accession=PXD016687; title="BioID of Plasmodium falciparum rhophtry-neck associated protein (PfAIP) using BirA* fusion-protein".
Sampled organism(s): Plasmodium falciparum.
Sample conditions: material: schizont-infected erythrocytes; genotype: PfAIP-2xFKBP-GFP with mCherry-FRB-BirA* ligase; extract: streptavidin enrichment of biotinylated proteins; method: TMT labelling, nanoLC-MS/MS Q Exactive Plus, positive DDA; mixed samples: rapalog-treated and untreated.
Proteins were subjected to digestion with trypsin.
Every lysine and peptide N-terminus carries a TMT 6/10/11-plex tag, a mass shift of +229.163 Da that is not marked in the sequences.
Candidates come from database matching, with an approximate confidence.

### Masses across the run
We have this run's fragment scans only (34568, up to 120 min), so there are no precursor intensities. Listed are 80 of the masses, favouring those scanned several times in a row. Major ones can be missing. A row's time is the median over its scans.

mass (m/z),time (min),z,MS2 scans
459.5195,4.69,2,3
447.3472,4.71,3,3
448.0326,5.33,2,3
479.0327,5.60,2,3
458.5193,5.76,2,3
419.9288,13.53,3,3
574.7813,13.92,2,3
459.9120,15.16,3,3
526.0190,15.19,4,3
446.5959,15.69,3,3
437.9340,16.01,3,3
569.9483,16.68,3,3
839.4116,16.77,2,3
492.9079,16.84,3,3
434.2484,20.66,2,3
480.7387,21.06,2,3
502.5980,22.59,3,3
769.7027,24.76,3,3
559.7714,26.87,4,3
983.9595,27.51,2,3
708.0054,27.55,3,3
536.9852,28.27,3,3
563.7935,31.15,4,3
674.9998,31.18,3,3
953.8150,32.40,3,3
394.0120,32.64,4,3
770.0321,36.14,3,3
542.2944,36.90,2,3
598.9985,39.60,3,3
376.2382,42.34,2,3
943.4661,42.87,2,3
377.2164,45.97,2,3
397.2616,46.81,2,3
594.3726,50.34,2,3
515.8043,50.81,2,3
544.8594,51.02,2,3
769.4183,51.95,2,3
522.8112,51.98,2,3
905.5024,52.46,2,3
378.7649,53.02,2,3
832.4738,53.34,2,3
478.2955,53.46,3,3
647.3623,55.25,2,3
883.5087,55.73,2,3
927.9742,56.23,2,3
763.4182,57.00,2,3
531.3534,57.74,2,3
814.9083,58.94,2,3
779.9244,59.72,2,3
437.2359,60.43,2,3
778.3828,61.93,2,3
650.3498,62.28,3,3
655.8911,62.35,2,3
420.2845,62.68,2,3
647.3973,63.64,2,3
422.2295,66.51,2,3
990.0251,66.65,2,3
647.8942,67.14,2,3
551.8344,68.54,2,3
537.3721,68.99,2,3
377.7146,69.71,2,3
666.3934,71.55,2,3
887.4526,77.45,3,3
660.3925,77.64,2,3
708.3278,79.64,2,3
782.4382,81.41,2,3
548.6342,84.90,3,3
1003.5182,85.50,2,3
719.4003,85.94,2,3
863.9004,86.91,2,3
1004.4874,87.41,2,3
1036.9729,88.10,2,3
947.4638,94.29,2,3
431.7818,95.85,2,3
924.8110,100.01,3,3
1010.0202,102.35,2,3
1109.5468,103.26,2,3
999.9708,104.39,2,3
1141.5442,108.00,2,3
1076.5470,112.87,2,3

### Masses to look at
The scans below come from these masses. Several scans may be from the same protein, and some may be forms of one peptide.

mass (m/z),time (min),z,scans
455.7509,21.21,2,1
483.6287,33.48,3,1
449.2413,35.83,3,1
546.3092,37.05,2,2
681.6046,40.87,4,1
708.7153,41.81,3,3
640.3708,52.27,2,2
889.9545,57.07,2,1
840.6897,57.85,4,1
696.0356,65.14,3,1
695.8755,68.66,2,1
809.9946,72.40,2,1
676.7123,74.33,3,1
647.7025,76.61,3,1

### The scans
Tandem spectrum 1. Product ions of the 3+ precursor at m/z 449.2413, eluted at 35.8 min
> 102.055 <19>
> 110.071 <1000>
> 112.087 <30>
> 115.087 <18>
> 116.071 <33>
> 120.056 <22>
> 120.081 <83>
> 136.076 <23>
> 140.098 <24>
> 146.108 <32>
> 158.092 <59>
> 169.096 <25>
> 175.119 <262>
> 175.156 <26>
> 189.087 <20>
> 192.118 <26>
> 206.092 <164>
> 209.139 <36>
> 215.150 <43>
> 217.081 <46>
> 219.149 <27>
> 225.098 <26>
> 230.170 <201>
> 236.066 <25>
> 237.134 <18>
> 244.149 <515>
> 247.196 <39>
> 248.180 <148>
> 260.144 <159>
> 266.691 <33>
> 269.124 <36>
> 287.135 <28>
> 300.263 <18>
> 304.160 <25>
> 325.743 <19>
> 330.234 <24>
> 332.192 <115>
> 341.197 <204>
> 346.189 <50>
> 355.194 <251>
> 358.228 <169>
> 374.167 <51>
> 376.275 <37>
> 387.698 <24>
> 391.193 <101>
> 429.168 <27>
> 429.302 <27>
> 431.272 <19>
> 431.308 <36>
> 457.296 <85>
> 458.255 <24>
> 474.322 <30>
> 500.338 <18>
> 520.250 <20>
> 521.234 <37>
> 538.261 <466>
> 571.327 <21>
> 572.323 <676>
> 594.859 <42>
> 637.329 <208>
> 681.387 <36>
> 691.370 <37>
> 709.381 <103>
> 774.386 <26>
Hits:
  QVDHVFSER (0.99)
Source protein: PKA protein (PKA, O44020)
Fragment matches:
102.06	imm. E
110.07	imm. H
112.09	imm. R-NH3
120.08	imm. F
158.09	y1-NH3
175.12	y1
189.09	internal-SE-CO
209.14	internal-HV-CO
217.08	internal-SE
230.17	cleaved tag
237.13	internal-HV
287.14	y2-NH3
304.16	y2
330.23	a1
346.19	b4-H2O²⁺
355.19	b4²⁺
358.23	b1
374.17	y3-NH3
387.70	y6²⁺
391.19	y3
429.30	a2
457.30	b2
520.25	y4-H2O
521.23	y4-NH3
538.26	y4
572.32	b3
637.33	y5
681.39	a4
691.37	b4-H2O
709.38	b4
774.39	y6

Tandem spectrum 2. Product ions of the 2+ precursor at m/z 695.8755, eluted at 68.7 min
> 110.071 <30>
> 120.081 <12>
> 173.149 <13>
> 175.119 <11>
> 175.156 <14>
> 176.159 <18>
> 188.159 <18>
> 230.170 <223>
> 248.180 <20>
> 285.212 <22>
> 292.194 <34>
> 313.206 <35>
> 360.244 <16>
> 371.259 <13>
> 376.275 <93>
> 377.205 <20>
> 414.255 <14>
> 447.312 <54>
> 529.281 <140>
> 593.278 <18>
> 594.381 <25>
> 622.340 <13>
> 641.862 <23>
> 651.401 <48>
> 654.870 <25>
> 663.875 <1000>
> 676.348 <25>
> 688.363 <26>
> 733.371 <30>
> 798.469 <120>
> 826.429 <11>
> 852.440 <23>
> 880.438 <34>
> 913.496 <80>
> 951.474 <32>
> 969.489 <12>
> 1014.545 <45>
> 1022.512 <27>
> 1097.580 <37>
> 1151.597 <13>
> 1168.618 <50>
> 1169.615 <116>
Hits:
  M(ox)TDFGFAK (0.99)
Source protein: PKA protein (PKA, O44020)
Fragment matches:
120.08	imm. F
230.17	cleaved tag
376.28	y1
377.21	b1
414.26	b2-CH4SO
447.31	y2
529.28	b3-CH4SO
593.28	b3
594.38	y3
651.40	y4
663.88	precursor-CH4SO²⁺
676.35	b4-CH4SO
733.37	b5-CH4SO
798.47	y5
880.44	b6-CH4SO
913.50	y6
951.47	b7-CH4SO
1014.55	y7

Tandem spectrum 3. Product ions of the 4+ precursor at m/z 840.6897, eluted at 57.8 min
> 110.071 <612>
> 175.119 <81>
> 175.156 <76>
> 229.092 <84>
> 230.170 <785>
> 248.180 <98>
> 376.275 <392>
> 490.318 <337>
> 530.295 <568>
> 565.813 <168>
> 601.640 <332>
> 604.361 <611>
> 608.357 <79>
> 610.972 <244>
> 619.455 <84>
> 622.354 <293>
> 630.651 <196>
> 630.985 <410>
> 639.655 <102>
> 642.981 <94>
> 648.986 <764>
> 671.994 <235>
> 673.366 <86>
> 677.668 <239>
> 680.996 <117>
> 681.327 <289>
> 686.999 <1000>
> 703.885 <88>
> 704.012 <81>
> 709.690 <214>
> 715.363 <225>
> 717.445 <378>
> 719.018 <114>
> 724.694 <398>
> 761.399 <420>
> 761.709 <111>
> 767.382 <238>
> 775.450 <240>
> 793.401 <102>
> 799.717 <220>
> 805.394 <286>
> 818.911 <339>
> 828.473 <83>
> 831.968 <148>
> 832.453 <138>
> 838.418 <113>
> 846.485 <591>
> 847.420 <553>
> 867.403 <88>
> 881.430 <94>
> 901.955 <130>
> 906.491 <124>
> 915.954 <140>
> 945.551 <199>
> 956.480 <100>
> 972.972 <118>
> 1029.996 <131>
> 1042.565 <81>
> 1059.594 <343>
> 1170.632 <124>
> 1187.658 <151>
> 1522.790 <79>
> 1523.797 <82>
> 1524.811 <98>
Hits:
  NENKDAIYDDGHNNIQNVEINNK as its M+1 isotope (0.95)
Source protein: Zinc finger protein, putative (PF3D7_1008100, Q8IJW2)
Fragment matches:
110.07	imm. H
229.09	internal-NN
230.17	cleaved tag
376.28	y1
490.32	y2
530.30	b5²⁺
565.81	b6²⁺
604.36	y3
610.97	b12³⁺
622.35	b7²⁺
648.99	b13³⁺
687.00	b14³⁺
703.89	b8²⁺
717.45	y4
724.69	b15³⁺
761.40	b9²⁺
767.38	b16³⁺
805.39	b17³⁺
818.91	b10²⁺
828.47	y5-H2O
838.42	b18³⁺
846.49	y5
847.42	b11²⁺
881.43	b19³⁺
915.95	b12²⁺
945.55	y6
972.97	b13²⁺
1030.00	b14²⁺
1170.63	y8-NH3
1187.66	y8

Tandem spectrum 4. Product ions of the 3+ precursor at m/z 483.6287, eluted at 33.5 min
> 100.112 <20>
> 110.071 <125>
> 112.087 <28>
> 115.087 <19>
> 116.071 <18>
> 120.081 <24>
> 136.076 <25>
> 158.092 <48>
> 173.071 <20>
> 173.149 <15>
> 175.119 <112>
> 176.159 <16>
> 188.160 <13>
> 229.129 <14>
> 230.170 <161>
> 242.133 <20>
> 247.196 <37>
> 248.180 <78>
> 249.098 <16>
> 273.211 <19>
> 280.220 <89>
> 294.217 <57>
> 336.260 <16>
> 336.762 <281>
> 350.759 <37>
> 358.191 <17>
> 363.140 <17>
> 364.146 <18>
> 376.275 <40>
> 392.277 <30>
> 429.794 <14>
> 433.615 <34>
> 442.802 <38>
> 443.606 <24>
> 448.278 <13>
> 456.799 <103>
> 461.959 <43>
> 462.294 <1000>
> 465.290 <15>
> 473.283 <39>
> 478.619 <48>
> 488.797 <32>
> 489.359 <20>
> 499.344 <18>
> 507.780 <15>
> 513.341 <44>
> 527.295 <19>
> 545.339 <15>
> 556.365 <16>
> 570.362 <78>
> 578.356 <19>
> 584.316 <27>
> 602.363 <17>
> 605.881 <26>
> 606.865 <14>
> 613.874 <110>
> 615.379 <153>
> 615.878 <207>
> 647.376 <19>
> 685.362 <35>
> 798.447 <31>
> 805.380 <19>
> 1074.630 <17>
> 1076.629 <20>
Hits:
  KIM(ox)EINAR (0.90)
Source protein: Heat shock protein 86 (Q25883)
Fragment matches:
112.09	imm. R-NH3
158.09	y1-NH3
175.12	y1
229.13	y2-NH3
230.17	cleaved tag
294.22	b1²⁺
350.76	b2²⁺
462.29	precursor-CH4SO³⁺
473.28	y4
488.80	b4²⁺
545.34	b5²⁺
584.32	y5-H2O
602.36	b6²⁺
685.36	y6-CH4SO
798.45	y7-CH4SO

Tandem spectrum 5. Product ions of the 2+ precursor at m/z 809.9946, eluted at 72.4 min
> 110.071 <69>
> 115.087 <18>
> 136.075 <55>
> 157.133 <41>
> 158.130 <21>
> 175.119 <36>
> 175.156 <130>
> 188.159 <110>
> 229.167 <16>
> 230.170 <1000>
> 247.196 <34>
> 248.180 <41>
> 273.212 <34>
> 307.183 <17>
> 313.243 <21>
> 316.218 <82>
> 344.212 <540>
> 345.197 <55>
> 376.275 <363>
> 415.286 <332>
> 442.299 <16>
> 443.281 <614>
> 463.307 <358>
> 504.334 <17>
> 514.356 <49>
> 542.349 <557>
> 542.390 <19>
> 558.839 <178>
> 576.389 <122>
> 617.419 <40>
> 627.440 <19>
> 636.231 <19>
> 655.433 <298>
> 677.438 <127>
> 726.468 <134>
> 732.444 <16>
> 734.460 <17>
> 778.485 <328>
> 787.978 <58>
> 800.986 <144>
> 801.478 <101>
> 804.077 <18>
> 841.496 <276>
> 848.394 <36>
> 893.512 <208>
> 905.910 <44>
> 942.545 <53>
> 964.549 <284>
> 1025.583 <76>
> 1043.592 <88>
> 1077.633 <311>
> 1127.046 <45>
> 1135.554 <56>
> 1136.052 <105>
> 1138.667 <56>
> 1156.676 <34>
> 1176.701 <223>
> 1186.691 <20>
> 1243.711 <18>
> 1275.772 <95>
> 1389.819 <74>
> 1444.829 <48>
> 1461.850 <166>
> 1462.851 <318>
Hits:
  NVVLADTTISK (0.99)
Source protein: Protein DJ-1 (PF3D7_0627500, C6KTB1)
Fragment matches:
230.17	cleaved tag
316.22	a1
344.21	b1
376.28	y1
415.29	a2
443.28	b2
463.31	y2
514.36	a3
542.35	b3
576.39	y3
627.44	a4
655.43	b4
677.44	y4
726.47	b5
778.49	y5
800.99	precursor-H2O²⁺
801.48	precursor-NH3²⁺
841.50	b6
893.51	y6
942.55	b7
964.55	y7
1025.58	b8-H2O
1043.59	b8
1077.63	y8
1138.67	b9-H2O
1156.68	b9
1176.70	y9
1243.71	b10
1275.77	y10

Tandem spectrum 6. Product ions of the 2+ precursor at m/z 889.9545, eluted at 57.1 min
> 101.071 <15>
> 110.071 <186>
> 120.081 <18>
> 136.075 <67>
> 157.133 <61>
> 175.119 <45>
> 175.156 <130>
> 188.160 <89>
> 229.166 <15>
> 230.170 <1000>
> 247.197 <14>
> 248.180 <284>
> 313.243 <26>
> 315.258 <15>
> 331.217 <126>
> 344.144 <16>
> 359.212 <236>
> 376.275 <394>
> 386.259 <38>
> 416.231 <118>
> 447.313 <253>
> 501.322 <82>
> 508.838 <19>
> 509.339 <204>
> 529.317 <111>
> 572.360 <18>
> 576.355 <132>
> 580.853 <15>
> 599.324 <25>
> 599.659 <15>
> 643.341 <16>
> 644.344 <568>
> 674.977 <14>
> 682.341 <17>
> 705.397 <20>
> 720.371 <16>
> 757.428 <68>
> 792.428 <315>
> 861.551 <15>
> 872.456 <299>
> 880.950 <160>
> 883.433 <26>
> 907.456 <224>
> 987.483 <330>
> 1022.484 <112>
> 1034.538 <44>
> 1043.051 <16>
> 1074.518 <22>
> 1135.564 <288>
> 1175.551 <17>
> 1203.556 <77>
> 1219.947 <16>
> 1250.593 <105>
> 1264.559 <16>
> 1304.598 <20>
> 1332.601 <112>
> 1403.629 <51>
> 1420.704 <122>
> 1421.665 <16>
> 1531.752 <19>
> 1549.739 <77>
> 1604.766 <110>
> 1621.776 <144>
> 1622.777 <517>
Hits:
  EGLDIDDSEEAK (0.99)
Source protein: Heat shock protein 86 (Q25883)
Fragment matches:
230.17	cleaved tag
331.22	a1
344.14	internal-DID
359.21	b1
376.28	y1
416.23	b2
447.31	y2
501.32	a3
529.32	b3
576.36	y3
644.34	b4
682.34	y10²⁺
705.40	y4
757.43	b5
792.43	y5
872.46	b6
880.95	precursor-H2O²⁺
907.46	y6
987.48	b7
1022.48	y7
1074.52	b8
1135.56	y8
1203.56	b9
1250.59	y9
1304.60	a10
1332.60	b10
1403.63	b11
1420.70	y11

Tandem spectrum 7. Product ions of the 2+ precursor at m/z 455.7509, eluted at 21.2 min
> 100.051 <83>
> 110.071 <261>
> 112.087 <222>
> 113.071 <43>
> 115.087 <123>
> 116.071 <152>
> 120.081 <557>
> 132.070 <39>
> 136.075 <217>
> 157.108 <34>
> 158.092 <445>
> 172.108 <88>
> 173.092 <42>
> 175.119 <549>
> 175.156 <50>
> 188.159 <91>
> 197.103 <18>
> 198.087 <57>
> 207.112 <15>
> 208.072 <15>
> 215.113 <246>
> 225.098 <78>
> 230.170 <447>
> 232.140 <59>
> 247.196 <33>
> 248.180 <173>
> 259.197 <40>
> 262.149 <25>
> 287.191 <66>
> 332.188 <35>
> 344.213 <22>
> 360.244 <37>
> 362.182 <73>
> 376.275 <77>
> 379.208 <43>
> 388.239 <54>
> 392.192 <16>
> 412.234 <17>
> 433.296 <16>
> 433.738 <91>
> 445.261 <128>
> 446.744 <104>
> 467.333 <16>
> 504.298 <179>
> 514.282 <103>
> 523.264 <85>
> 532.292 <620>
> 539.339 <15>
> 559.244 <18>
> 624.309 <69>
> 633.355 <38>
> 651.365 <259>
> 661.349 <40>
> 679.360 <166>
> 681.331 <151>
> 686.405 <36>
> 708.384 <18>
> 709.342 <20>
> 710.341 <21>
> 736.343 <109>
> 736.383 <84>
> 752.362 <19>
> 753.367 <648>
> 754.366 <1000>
Hits:
  GTGSFGR (0.99)
Source protein: PKA protein (PKA, O44020)
Fragment matches:
112.09	imm. R-NH3
120.08	imm. F
157.11	y1-H2O
158.09	y1-NH3
175.12	y1
215.11	y2-NH3
230.17	cleaved tag
232.14	y2
259.20	a1
287.19	b1
360.24	a2
362.18	y3-NH3
379.21	y3
388.24	b2
445.26	b3
446.74	precursor-H2O²⁺
504.30	a4
514.28	b4-H2O
523.26	y5
532.29	b4
624.31	y6
651.37	a5
661.35	b5-H2O
679.36	b5
708.38	a6
736.38	b6

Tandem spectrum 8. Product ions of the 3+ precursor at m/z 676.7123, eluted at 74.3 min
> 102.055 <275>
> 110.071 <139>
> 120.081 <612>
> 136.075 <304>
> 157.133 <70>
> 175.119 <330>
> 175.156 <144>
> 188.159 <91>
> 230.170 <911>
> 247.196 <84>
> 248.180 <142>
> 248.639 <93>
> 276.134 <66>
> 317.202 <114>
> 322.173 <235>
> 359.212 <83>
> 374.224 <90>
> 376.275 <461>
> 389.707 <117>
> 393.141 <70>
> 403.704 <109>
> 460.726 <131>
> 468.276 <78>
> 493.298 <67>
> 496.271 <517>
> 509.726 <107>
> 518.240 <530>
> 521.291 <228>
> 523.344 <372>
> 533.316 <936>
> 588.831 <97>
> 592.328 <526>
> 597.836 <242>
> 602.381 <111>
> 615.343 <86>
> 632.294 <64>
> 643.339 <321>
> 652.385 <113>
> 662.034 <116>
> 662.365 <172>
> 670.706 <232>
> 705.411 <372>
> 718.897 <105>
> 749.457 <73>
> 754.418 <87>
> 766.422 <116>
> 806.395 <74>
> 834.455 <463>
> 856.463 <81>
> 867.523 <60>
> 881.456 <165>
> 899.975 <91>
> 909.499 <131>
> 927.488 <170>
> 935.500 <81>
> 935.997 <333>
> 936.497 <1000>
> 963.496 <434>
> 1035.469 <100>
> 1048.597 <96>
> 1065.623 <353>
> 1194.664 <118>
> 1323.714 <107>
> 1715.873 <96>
Hits:
  SGFALEEPTTFSKR (0.99)
Source protein: Heat shock protein 86 (Q25883)
Fragment matches:
102.06	imm. E
120.08	imm. F
175.12	y1
230.17	cleaved tag
276.13	internal-GFA
317.20	b1
374.22	b2
493.30	a3
521.29	b3
533.32	y7²⁺
588.83	y8-H2O²⁺
592.33	b4
597.84	y8²⁺
602.38	y3-NH3
670.71	precursor-H2O³⁺
705.41	b5
718.90	y10²⁺
754.42	y11²⁺
834.46	b6
856.46	y13²⁺
867.52	y5
935.50	a7
963.50	b7
1048.60	y7-NH3
1065.62	y7
1194.66	y8
1323.71	y9

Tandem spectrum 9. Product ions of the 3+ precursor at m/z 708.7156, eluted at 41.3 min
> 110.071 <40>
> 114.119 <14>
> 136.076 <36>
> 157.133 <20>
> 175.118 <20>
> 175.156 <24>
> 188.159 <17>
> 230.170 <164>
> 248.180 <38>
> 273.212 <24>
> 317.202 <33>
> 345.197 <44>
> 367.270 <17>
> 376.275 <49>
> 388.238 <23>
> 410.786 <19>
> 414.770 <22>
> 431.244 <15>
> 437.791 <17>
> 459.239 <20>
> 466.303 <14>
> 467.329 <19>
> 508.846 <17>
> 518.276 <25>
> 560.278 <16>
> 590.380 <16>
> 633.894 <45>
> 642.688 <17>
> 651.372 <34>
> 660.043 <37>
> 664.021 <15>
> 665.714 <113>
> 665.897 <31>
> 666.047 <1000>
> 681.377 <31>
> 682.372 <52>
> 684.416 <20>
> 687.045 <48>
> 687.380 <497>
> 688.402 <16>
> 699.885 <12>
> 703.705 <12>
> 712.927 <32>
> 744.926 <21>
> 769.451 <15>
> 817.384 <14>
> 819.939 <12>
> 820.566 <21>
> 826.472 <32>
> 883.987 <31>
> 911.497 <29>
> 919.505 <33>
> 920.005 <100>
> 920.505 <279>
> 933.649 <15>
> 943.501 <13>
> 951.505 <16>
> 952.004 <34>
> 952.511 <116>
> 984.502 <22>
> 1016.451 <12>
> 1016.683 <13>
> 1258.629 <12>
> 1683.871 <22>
Hits:
  DNSM(ox)TSYM(ox)LSKK (0.90)
Source protein: Heat shock protein 86 (Q25883)
Fragment matches:
136.08	imm. Y
230.17	cleaved tag
317.20	a1
345.20	b1
367.27	y2²⁺
376.28	y1
410.79	y3²⁺
431.24	a2
459.24	b2
467.33	y4²⁺
518.28	a3
633.89	y7-CH4SO²⁺
665.90	y7²⁺
687.38	precursor-CH4SO³⁺
817.38	b6-CH4SO
820.57	y3
933.65	y4
1016.68	y5-CH4SO

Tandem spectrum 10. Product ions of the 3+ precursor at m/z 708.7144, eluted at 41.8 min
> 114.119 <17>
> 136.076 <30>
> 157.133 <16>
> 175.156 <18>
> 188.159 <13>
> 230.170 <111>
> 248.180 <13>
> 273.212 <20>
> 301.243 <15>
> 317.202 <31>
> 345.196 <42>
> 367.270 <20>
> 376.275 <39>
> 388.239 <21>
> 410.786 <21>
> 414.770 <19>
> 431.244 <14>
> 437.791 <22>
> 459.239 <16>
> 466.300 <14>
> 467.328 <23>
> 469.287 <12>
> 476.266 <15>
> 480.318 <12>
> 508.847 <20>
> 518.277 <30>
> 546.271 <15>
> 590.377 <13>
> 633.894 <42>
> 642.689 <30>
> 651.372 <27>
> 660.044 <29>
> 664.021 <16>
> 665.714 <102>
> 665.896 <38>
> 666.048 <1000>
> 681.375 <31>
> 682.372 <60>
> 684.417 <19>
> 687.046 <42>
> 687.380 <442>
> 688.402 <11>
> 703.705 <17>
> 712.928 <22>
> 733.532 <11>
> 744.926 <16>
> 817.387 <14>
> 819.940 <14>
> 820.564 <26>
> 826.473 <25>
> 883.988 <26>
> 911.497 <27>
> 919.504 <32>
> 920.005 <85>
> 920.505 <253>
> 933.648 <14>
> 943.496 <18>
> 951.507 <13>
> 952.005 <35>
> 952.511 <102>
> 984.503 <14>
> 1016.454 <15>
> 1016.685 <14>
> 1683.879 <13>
The same precursor as scan 9. The peaks in common include that scan's b2, y1, y2²⁺, y3, y3²⁺, y4, y4²⁺ and y7²⁺.
Hits:
  DNSM(ox)TSYM(ox)LSKK (0.90)
Source protein: Heat shock protein 86 (Q25883)
Fragment matches:
136.08	imm. Y
230.17	cleaved tag
317.20	a1
345.20	b1
367.27	y2²⁺
376.28	y1
410.79	y3²⁺
431.24	a2
459.24	b2
467.33	y4²⁺
518.28	a3
546.27	b3
633.89	y7-CH4SO²⁺
665.90	y7²⁺
687.38	precursor-CH4SO³⁺
733.53	y2
817.39	b6-CH4SO
820.56	y3
933.65	y4
1016.69	y5-CH4SO

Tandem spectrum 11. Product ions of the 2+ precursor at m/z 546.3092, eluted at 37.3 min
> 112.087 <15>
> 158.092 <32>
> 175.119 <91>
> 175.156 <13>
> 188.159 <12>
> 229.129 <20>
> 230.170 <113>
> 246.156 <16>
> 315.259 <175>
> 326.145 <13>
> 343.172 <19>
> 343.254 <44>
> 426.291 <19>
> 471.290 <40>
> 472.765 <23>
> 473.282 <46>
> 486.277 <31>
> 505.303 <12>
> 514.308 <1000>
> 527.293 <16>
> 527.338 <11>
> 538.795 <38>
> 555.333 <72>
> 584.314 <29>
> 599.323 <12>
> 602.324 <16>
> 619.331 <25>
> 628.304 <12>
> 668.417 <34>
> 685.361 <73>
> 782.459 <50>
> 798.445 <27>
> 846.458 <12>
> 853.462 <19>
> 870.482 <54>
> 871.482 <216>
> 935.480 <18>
Hits:
  IM(ox)EINAR (0.99)
Source protein: Heat shock protein 86 (Q25883)
Fragment matches:
112.09	imm. R-NH3
158.09	y1-NH3
175.12	y1
229.13	y2-NH3
230.17	cleaved tag
246.16	y2
315.26	a1
343.17	y3-NH3
343.25	b1
426.29	b2-CH4SO
473.28	y4
514.31	precursor-CH4SO²⁺
555.33	b3-CH4SO
584.31	y5-H2O
602.32	y5
619.33	b3
668.42	b4-CH4SO
685.36	y6-CH4SO
782.46	b5-CH4SO
846.46	b5

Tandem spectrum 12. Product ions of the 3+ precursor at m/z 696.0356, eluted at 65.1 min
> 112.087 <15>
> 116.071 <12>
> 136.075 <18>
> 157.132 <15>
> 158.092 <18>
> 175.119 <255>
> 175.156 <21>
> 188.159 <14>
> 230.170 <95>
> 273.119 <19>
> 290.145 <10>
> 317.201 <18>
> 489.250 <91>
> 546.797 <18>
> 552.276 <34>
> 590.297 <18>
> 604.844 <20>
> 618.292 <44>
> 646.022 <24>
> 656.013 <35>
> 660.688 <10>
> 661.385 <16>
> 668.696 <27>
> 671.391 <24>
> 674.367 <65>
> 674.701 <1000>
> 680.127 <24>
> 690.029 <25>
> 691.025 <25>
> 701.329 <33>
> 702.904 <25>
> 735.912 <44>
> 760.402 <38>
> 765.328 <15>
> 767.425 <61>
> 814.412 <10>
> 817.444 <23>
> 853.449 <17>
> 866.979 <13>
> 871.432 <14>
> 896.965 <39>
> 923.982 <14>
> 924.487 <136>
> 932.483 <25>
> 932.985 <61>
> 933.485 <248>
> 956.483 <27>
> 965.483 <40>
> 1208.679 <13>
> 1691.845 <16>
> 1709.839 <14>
Hits:
  SGDEM(ox)IGLKEYVDR (0.99)
Source protein: Heat shock protein 86 (Q25883)
Fragment matches:
112.09	imm. R-NH3
136.08	imm. Y
158.09	y1-NH3
175.12	y1
230.17	cleaved tag
273.12	y2-NH3
290.15	y2
317.20	b1
489.25	b3
552.28	y4
590.30	a4
604.84	y8²⁺
618.29	b4
661.39	y9²⁺
674.70	precursor-CH4SO³⁺
690.03	precursor-H2O³⁺
701.33	b5-CH4SO
765.33	b5
814.41	b6-CH4SO
871.43	b7-CH4SO
956.48	b13²⁺
1208.68	y8

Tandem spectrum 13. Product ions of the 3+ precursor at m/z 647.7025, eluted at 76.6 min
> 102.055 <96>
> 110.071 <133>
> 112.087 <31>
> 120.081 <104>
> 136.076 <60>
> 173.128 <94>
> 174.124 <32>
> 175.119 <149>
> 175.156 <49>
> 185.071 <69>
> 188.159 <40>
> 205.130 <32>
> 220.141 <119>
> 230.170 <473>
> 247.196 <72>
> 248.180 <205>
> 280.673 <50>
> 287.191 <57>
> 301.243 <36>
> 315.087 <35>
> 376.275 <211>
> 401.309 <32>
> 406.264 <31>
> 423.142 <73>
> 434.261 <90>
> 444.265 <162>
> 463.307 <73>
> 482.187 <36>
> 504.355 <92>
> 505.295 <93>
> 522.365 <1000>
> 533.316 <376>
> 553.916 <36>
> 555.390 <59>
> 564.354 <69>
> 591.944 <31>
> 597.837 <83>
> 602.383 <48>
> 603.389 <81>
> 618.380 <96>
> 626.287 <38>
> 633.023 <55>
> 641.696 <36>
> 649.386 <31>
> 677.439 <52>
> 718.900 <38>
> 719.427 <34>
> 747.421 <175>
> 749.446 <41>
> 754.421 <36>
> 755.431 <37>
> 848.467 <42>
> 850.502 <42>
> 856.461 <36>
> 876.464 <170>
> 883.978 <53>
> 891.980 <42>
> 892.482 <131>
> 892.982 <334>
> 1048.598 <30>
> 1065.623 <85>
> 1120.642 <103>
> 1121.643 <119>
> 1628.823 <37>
Compared with scan 8, the neutral mass is about 87.03 Da lighter. Recurring here: scan 8's y1, y7, y7²⁺, y8²⁺, y10²⁺ and y11²⁺. Moved by the same mass: that scan's b2 to 287.19 (b1 here), b3 to 434.26 (b2 here), b4 to 505.30 (b3 here), b5 to 618.38 (b4 here), b6 to 747.42 (b5 here).
Hits:
  GFALEEPTTFSKR (0.99)
Source protein: Heat shock protein 86 (Q25883)
Fragment matches:
102.06	imm. E
112.09	imm. R-NH3
120.08	imm. F
175.12	y1
230.17	cleaved tag
287.19	b1
406.26	a2
434.26	b2
505.30	b3
533.32	y7²⁺
597.84	y8²⁺
602.38	y3-NH3
618.38	b4
641.70	precursor-H2O³⁺
718.90	y10²⁺
719.43	a5
747.42	b5
749.45	y4-NH3
754.42	y11²⁺
848.47	a6
850.50	y5-NH3
876.46	b6
1048.60	y7-NH3
1065.62	y7

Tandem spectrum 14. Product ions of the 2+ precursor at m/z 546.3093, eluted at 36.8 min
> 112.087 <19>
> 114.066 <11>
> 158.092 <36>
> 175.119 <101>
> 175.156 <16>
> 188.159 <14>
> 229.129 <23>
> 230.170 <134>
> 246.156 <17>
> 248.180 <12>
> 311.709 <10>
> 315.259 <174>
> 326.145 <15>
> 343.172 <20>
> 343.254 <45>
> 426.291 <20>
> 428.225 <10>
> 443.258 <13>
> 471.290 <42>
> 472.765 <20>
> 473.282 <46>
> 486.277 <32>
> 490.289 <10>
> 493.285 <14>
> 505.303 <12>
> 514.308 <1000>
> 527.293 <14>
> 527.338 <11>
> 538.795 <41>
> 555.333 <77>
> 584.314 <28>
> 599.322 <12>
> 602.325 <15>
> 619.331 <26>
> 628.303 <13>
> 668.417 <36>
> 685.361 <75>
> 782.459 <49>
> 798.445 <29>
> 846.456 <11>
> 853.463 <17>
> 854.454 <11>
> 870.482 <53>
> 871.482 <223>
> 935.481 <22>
The same precursor as scan 11. Shared peaks include that scan's b1, b3, b5, y1, y2, y4 and y5.
Hits:
  IM(ox)EINAR (0.99)
Source protein: Heat shock protein 86 (Q25883)
Fragment matches:
112.09	imm. R-NH3
158.09	y1-NH3
175.12	y1
229.13	y2-NH3
230.17	cleaved tag
246.16	y2
315.26	a1
343.17	y3-NH3
343.25	b1
426.29	b2-CH4SO
473.28	y4
490.29	b2
514.31	precursor-CH4SO²⁺
555.33	b3-CH4SO
584.31	y5-H2O
602.33	y5
619.33	b3
668.42	b4-CH4SO
685.36	y6-CH4SO
782.46	b5-CH4SO
846.46	b5

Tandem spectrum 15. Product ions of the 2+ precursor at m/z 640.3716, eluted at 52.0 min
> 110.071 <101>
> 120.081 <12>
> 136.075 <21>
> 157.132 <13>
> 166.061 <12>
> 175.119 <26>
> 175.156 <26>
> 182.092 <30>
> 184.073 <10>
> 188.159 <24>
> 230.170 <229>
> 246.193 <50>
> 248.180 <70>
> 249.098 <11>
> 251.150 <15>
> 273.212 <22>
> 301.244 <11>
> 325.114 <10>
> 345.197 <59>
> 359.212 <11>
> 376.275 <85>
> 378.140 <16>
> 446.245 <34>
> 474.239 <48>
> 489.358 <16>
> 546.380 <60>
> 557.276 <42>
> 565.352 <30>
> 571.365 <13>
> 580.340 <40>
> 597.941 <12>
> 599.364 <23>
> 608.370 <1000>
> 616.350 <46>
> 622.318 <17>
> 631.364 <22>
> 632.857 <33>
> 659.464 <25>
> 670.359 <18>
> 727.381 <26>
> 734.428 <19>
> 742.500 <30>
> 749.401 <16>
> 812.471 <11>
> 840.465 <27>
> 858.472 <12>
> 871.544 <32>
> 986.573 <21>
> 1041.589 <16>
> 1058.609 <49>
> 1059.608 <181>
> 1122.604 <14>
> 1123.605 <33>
Hits:
  DEM(ox)IGLK (0.90)
Source protein: Heat shock protein 86 (Q25883)
Fragment matches:
230.17	cleaved tag
345.20	b1
376.28	y1
446.25	a2
474.24	b2
489.36	y2
546.38	y3
557.28	b3-CH4SO
608.37	precursor-CH4SO²⁺
631.36	precursor-H2O²⁺
659.46	y4
670.36	b4-CH4SO
727.38	b5-CH4SO
742.50	y5-CH4SO
840.47	b6-CH4SO
871.54	y6-CH4SO

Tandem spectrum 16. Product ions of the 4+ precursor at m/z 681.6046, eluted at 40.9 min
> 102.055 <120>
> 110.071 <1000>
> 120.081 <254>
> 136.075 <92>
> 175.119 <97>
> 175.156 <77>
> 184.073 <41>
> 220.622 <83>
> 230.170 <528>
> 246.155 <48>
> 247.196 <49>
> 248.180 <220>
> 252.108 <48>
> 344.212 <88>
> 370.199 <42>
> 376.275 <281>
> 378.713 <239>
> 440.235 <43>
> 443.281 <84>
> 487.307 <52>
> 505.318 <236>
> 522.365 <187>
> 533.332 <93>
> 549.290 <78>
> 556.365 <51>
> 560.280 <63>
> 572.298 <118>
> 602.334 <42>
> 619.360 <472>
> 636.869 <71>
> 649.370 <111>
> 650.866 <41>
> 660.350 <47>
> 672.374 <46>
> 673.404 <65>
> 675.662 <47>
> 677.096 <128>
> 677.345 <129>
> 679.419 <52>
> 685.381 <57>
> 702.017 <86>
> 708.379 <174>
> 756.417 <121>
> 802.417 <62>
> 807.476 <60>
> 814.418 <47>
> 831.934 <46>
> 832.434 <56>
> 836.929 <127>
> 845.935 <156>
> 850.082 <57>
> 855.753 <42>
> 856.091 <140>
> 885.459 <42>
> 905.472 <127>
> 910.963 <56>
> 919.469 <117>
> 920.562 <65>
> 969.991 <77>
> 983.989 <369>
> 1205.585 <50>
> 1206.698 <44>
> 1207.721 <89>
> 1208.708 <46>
Hits:
  NNNIEEKDTSSFEHNEK as its M+1 isotope (0.99)
Source protein: Zinc finger protein, putative (PF3D7_1008100, Q8IJW2)
Fragment matches:
102.06	imm. E
110.07	imm. H
120.08	imm. F
230.17	cleaved tag
252.11	internal-HN
344.21	b1
370.20	y4-NH3²⁺
376.28	y1
378.71	y4²⁺
487.31	y2-H2O
505.32	y2
560.28	y7²⁺
572.30	b3
602.33	y3-NH3
619.36	y3
650.87	b7²⁺
677.10	precursor-NH3⁴⁺
677.35	precursor-NH3⁴⁺+i
685.38	b4
702.02	b14³⁺
708.38	b8²⁺
756.42	y4
802.42	b10²⁺
814.42	b5
836.93	b11-H2O²⁺
845.94	b11²⁺
885.46	y5
910.96	b12-NH3²⁺
919.47	b12²⁺
983.99	b13²⁺

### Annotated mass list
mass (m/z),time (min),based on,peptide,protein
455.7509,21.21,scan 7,GTGSFGR,PKA
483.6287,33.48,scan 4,KIM(ox)EINAR,Heat shock protein 86 (Q25883)
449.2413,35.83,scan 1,QVDHVFSER,PKA
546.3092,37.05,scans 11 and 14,IM(ox)EINAR,Heat shock protein 86 (Q25883)
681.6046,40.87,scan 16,NNNIEEKDTSSFEHNEK as its M+1 isotope,"Zinc finger protein, putative (Q8IJW2)"
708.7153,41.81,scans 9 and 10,DNSM(ox)TSYM(ox)LSKK,Heat shock protein 86 (Q25883)
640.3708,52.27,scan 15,DEM(ox)IGLK,Heat shock protein 86 (Q25883)
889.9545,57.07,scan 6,EGLDIDDSEEAK,Heat shock protein 86 (Q25883)
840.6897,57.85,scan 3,NENKDAIYDDGHNNIQNVEINNK as its M+1 isotope,"Zinc finger protein, putative (Q8IJW2)"
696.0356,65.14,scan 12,SGDEM(ox)IGLKEYVDR,Heat shock protein 86 (Q25883)
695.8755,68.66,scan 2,M(ox)TDFGFAK,PKA
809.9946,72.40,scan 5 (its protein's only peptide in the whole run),NVVLADTTISK,Protein DJ-1 (C6KTB1) (rests on one peptide)
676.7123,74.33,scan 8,SGFALEEPTTFSKR,Heat shock protein 86 (Q25883)
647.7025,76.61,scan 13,GFALEEPTTFSKR,Heat shock protein 86 (Q25883)

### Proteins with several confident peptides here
- Scans 1, 2 and 7: 3 peptides of PKA protein (PKA, O44020). These scans cover residues 41-47, 76-84 and 174-181 of its 342 residues.
- Scans 3 and 16: 2 peptides of Zinc finger protein, putative (PF3D7_1008100, Q8IJW2). These scans cover residues 1047-1069 and 1133-1149 of its 3853 residues.
- Scans 4, 6, 8, 9, 10, 11, 12, 13, 14 and 15: 8 peptides of Heat shock protein 86 (Q25883). These scans cover residues 491-504, 568-579, 642-660 and 695-708 of its 747 residues.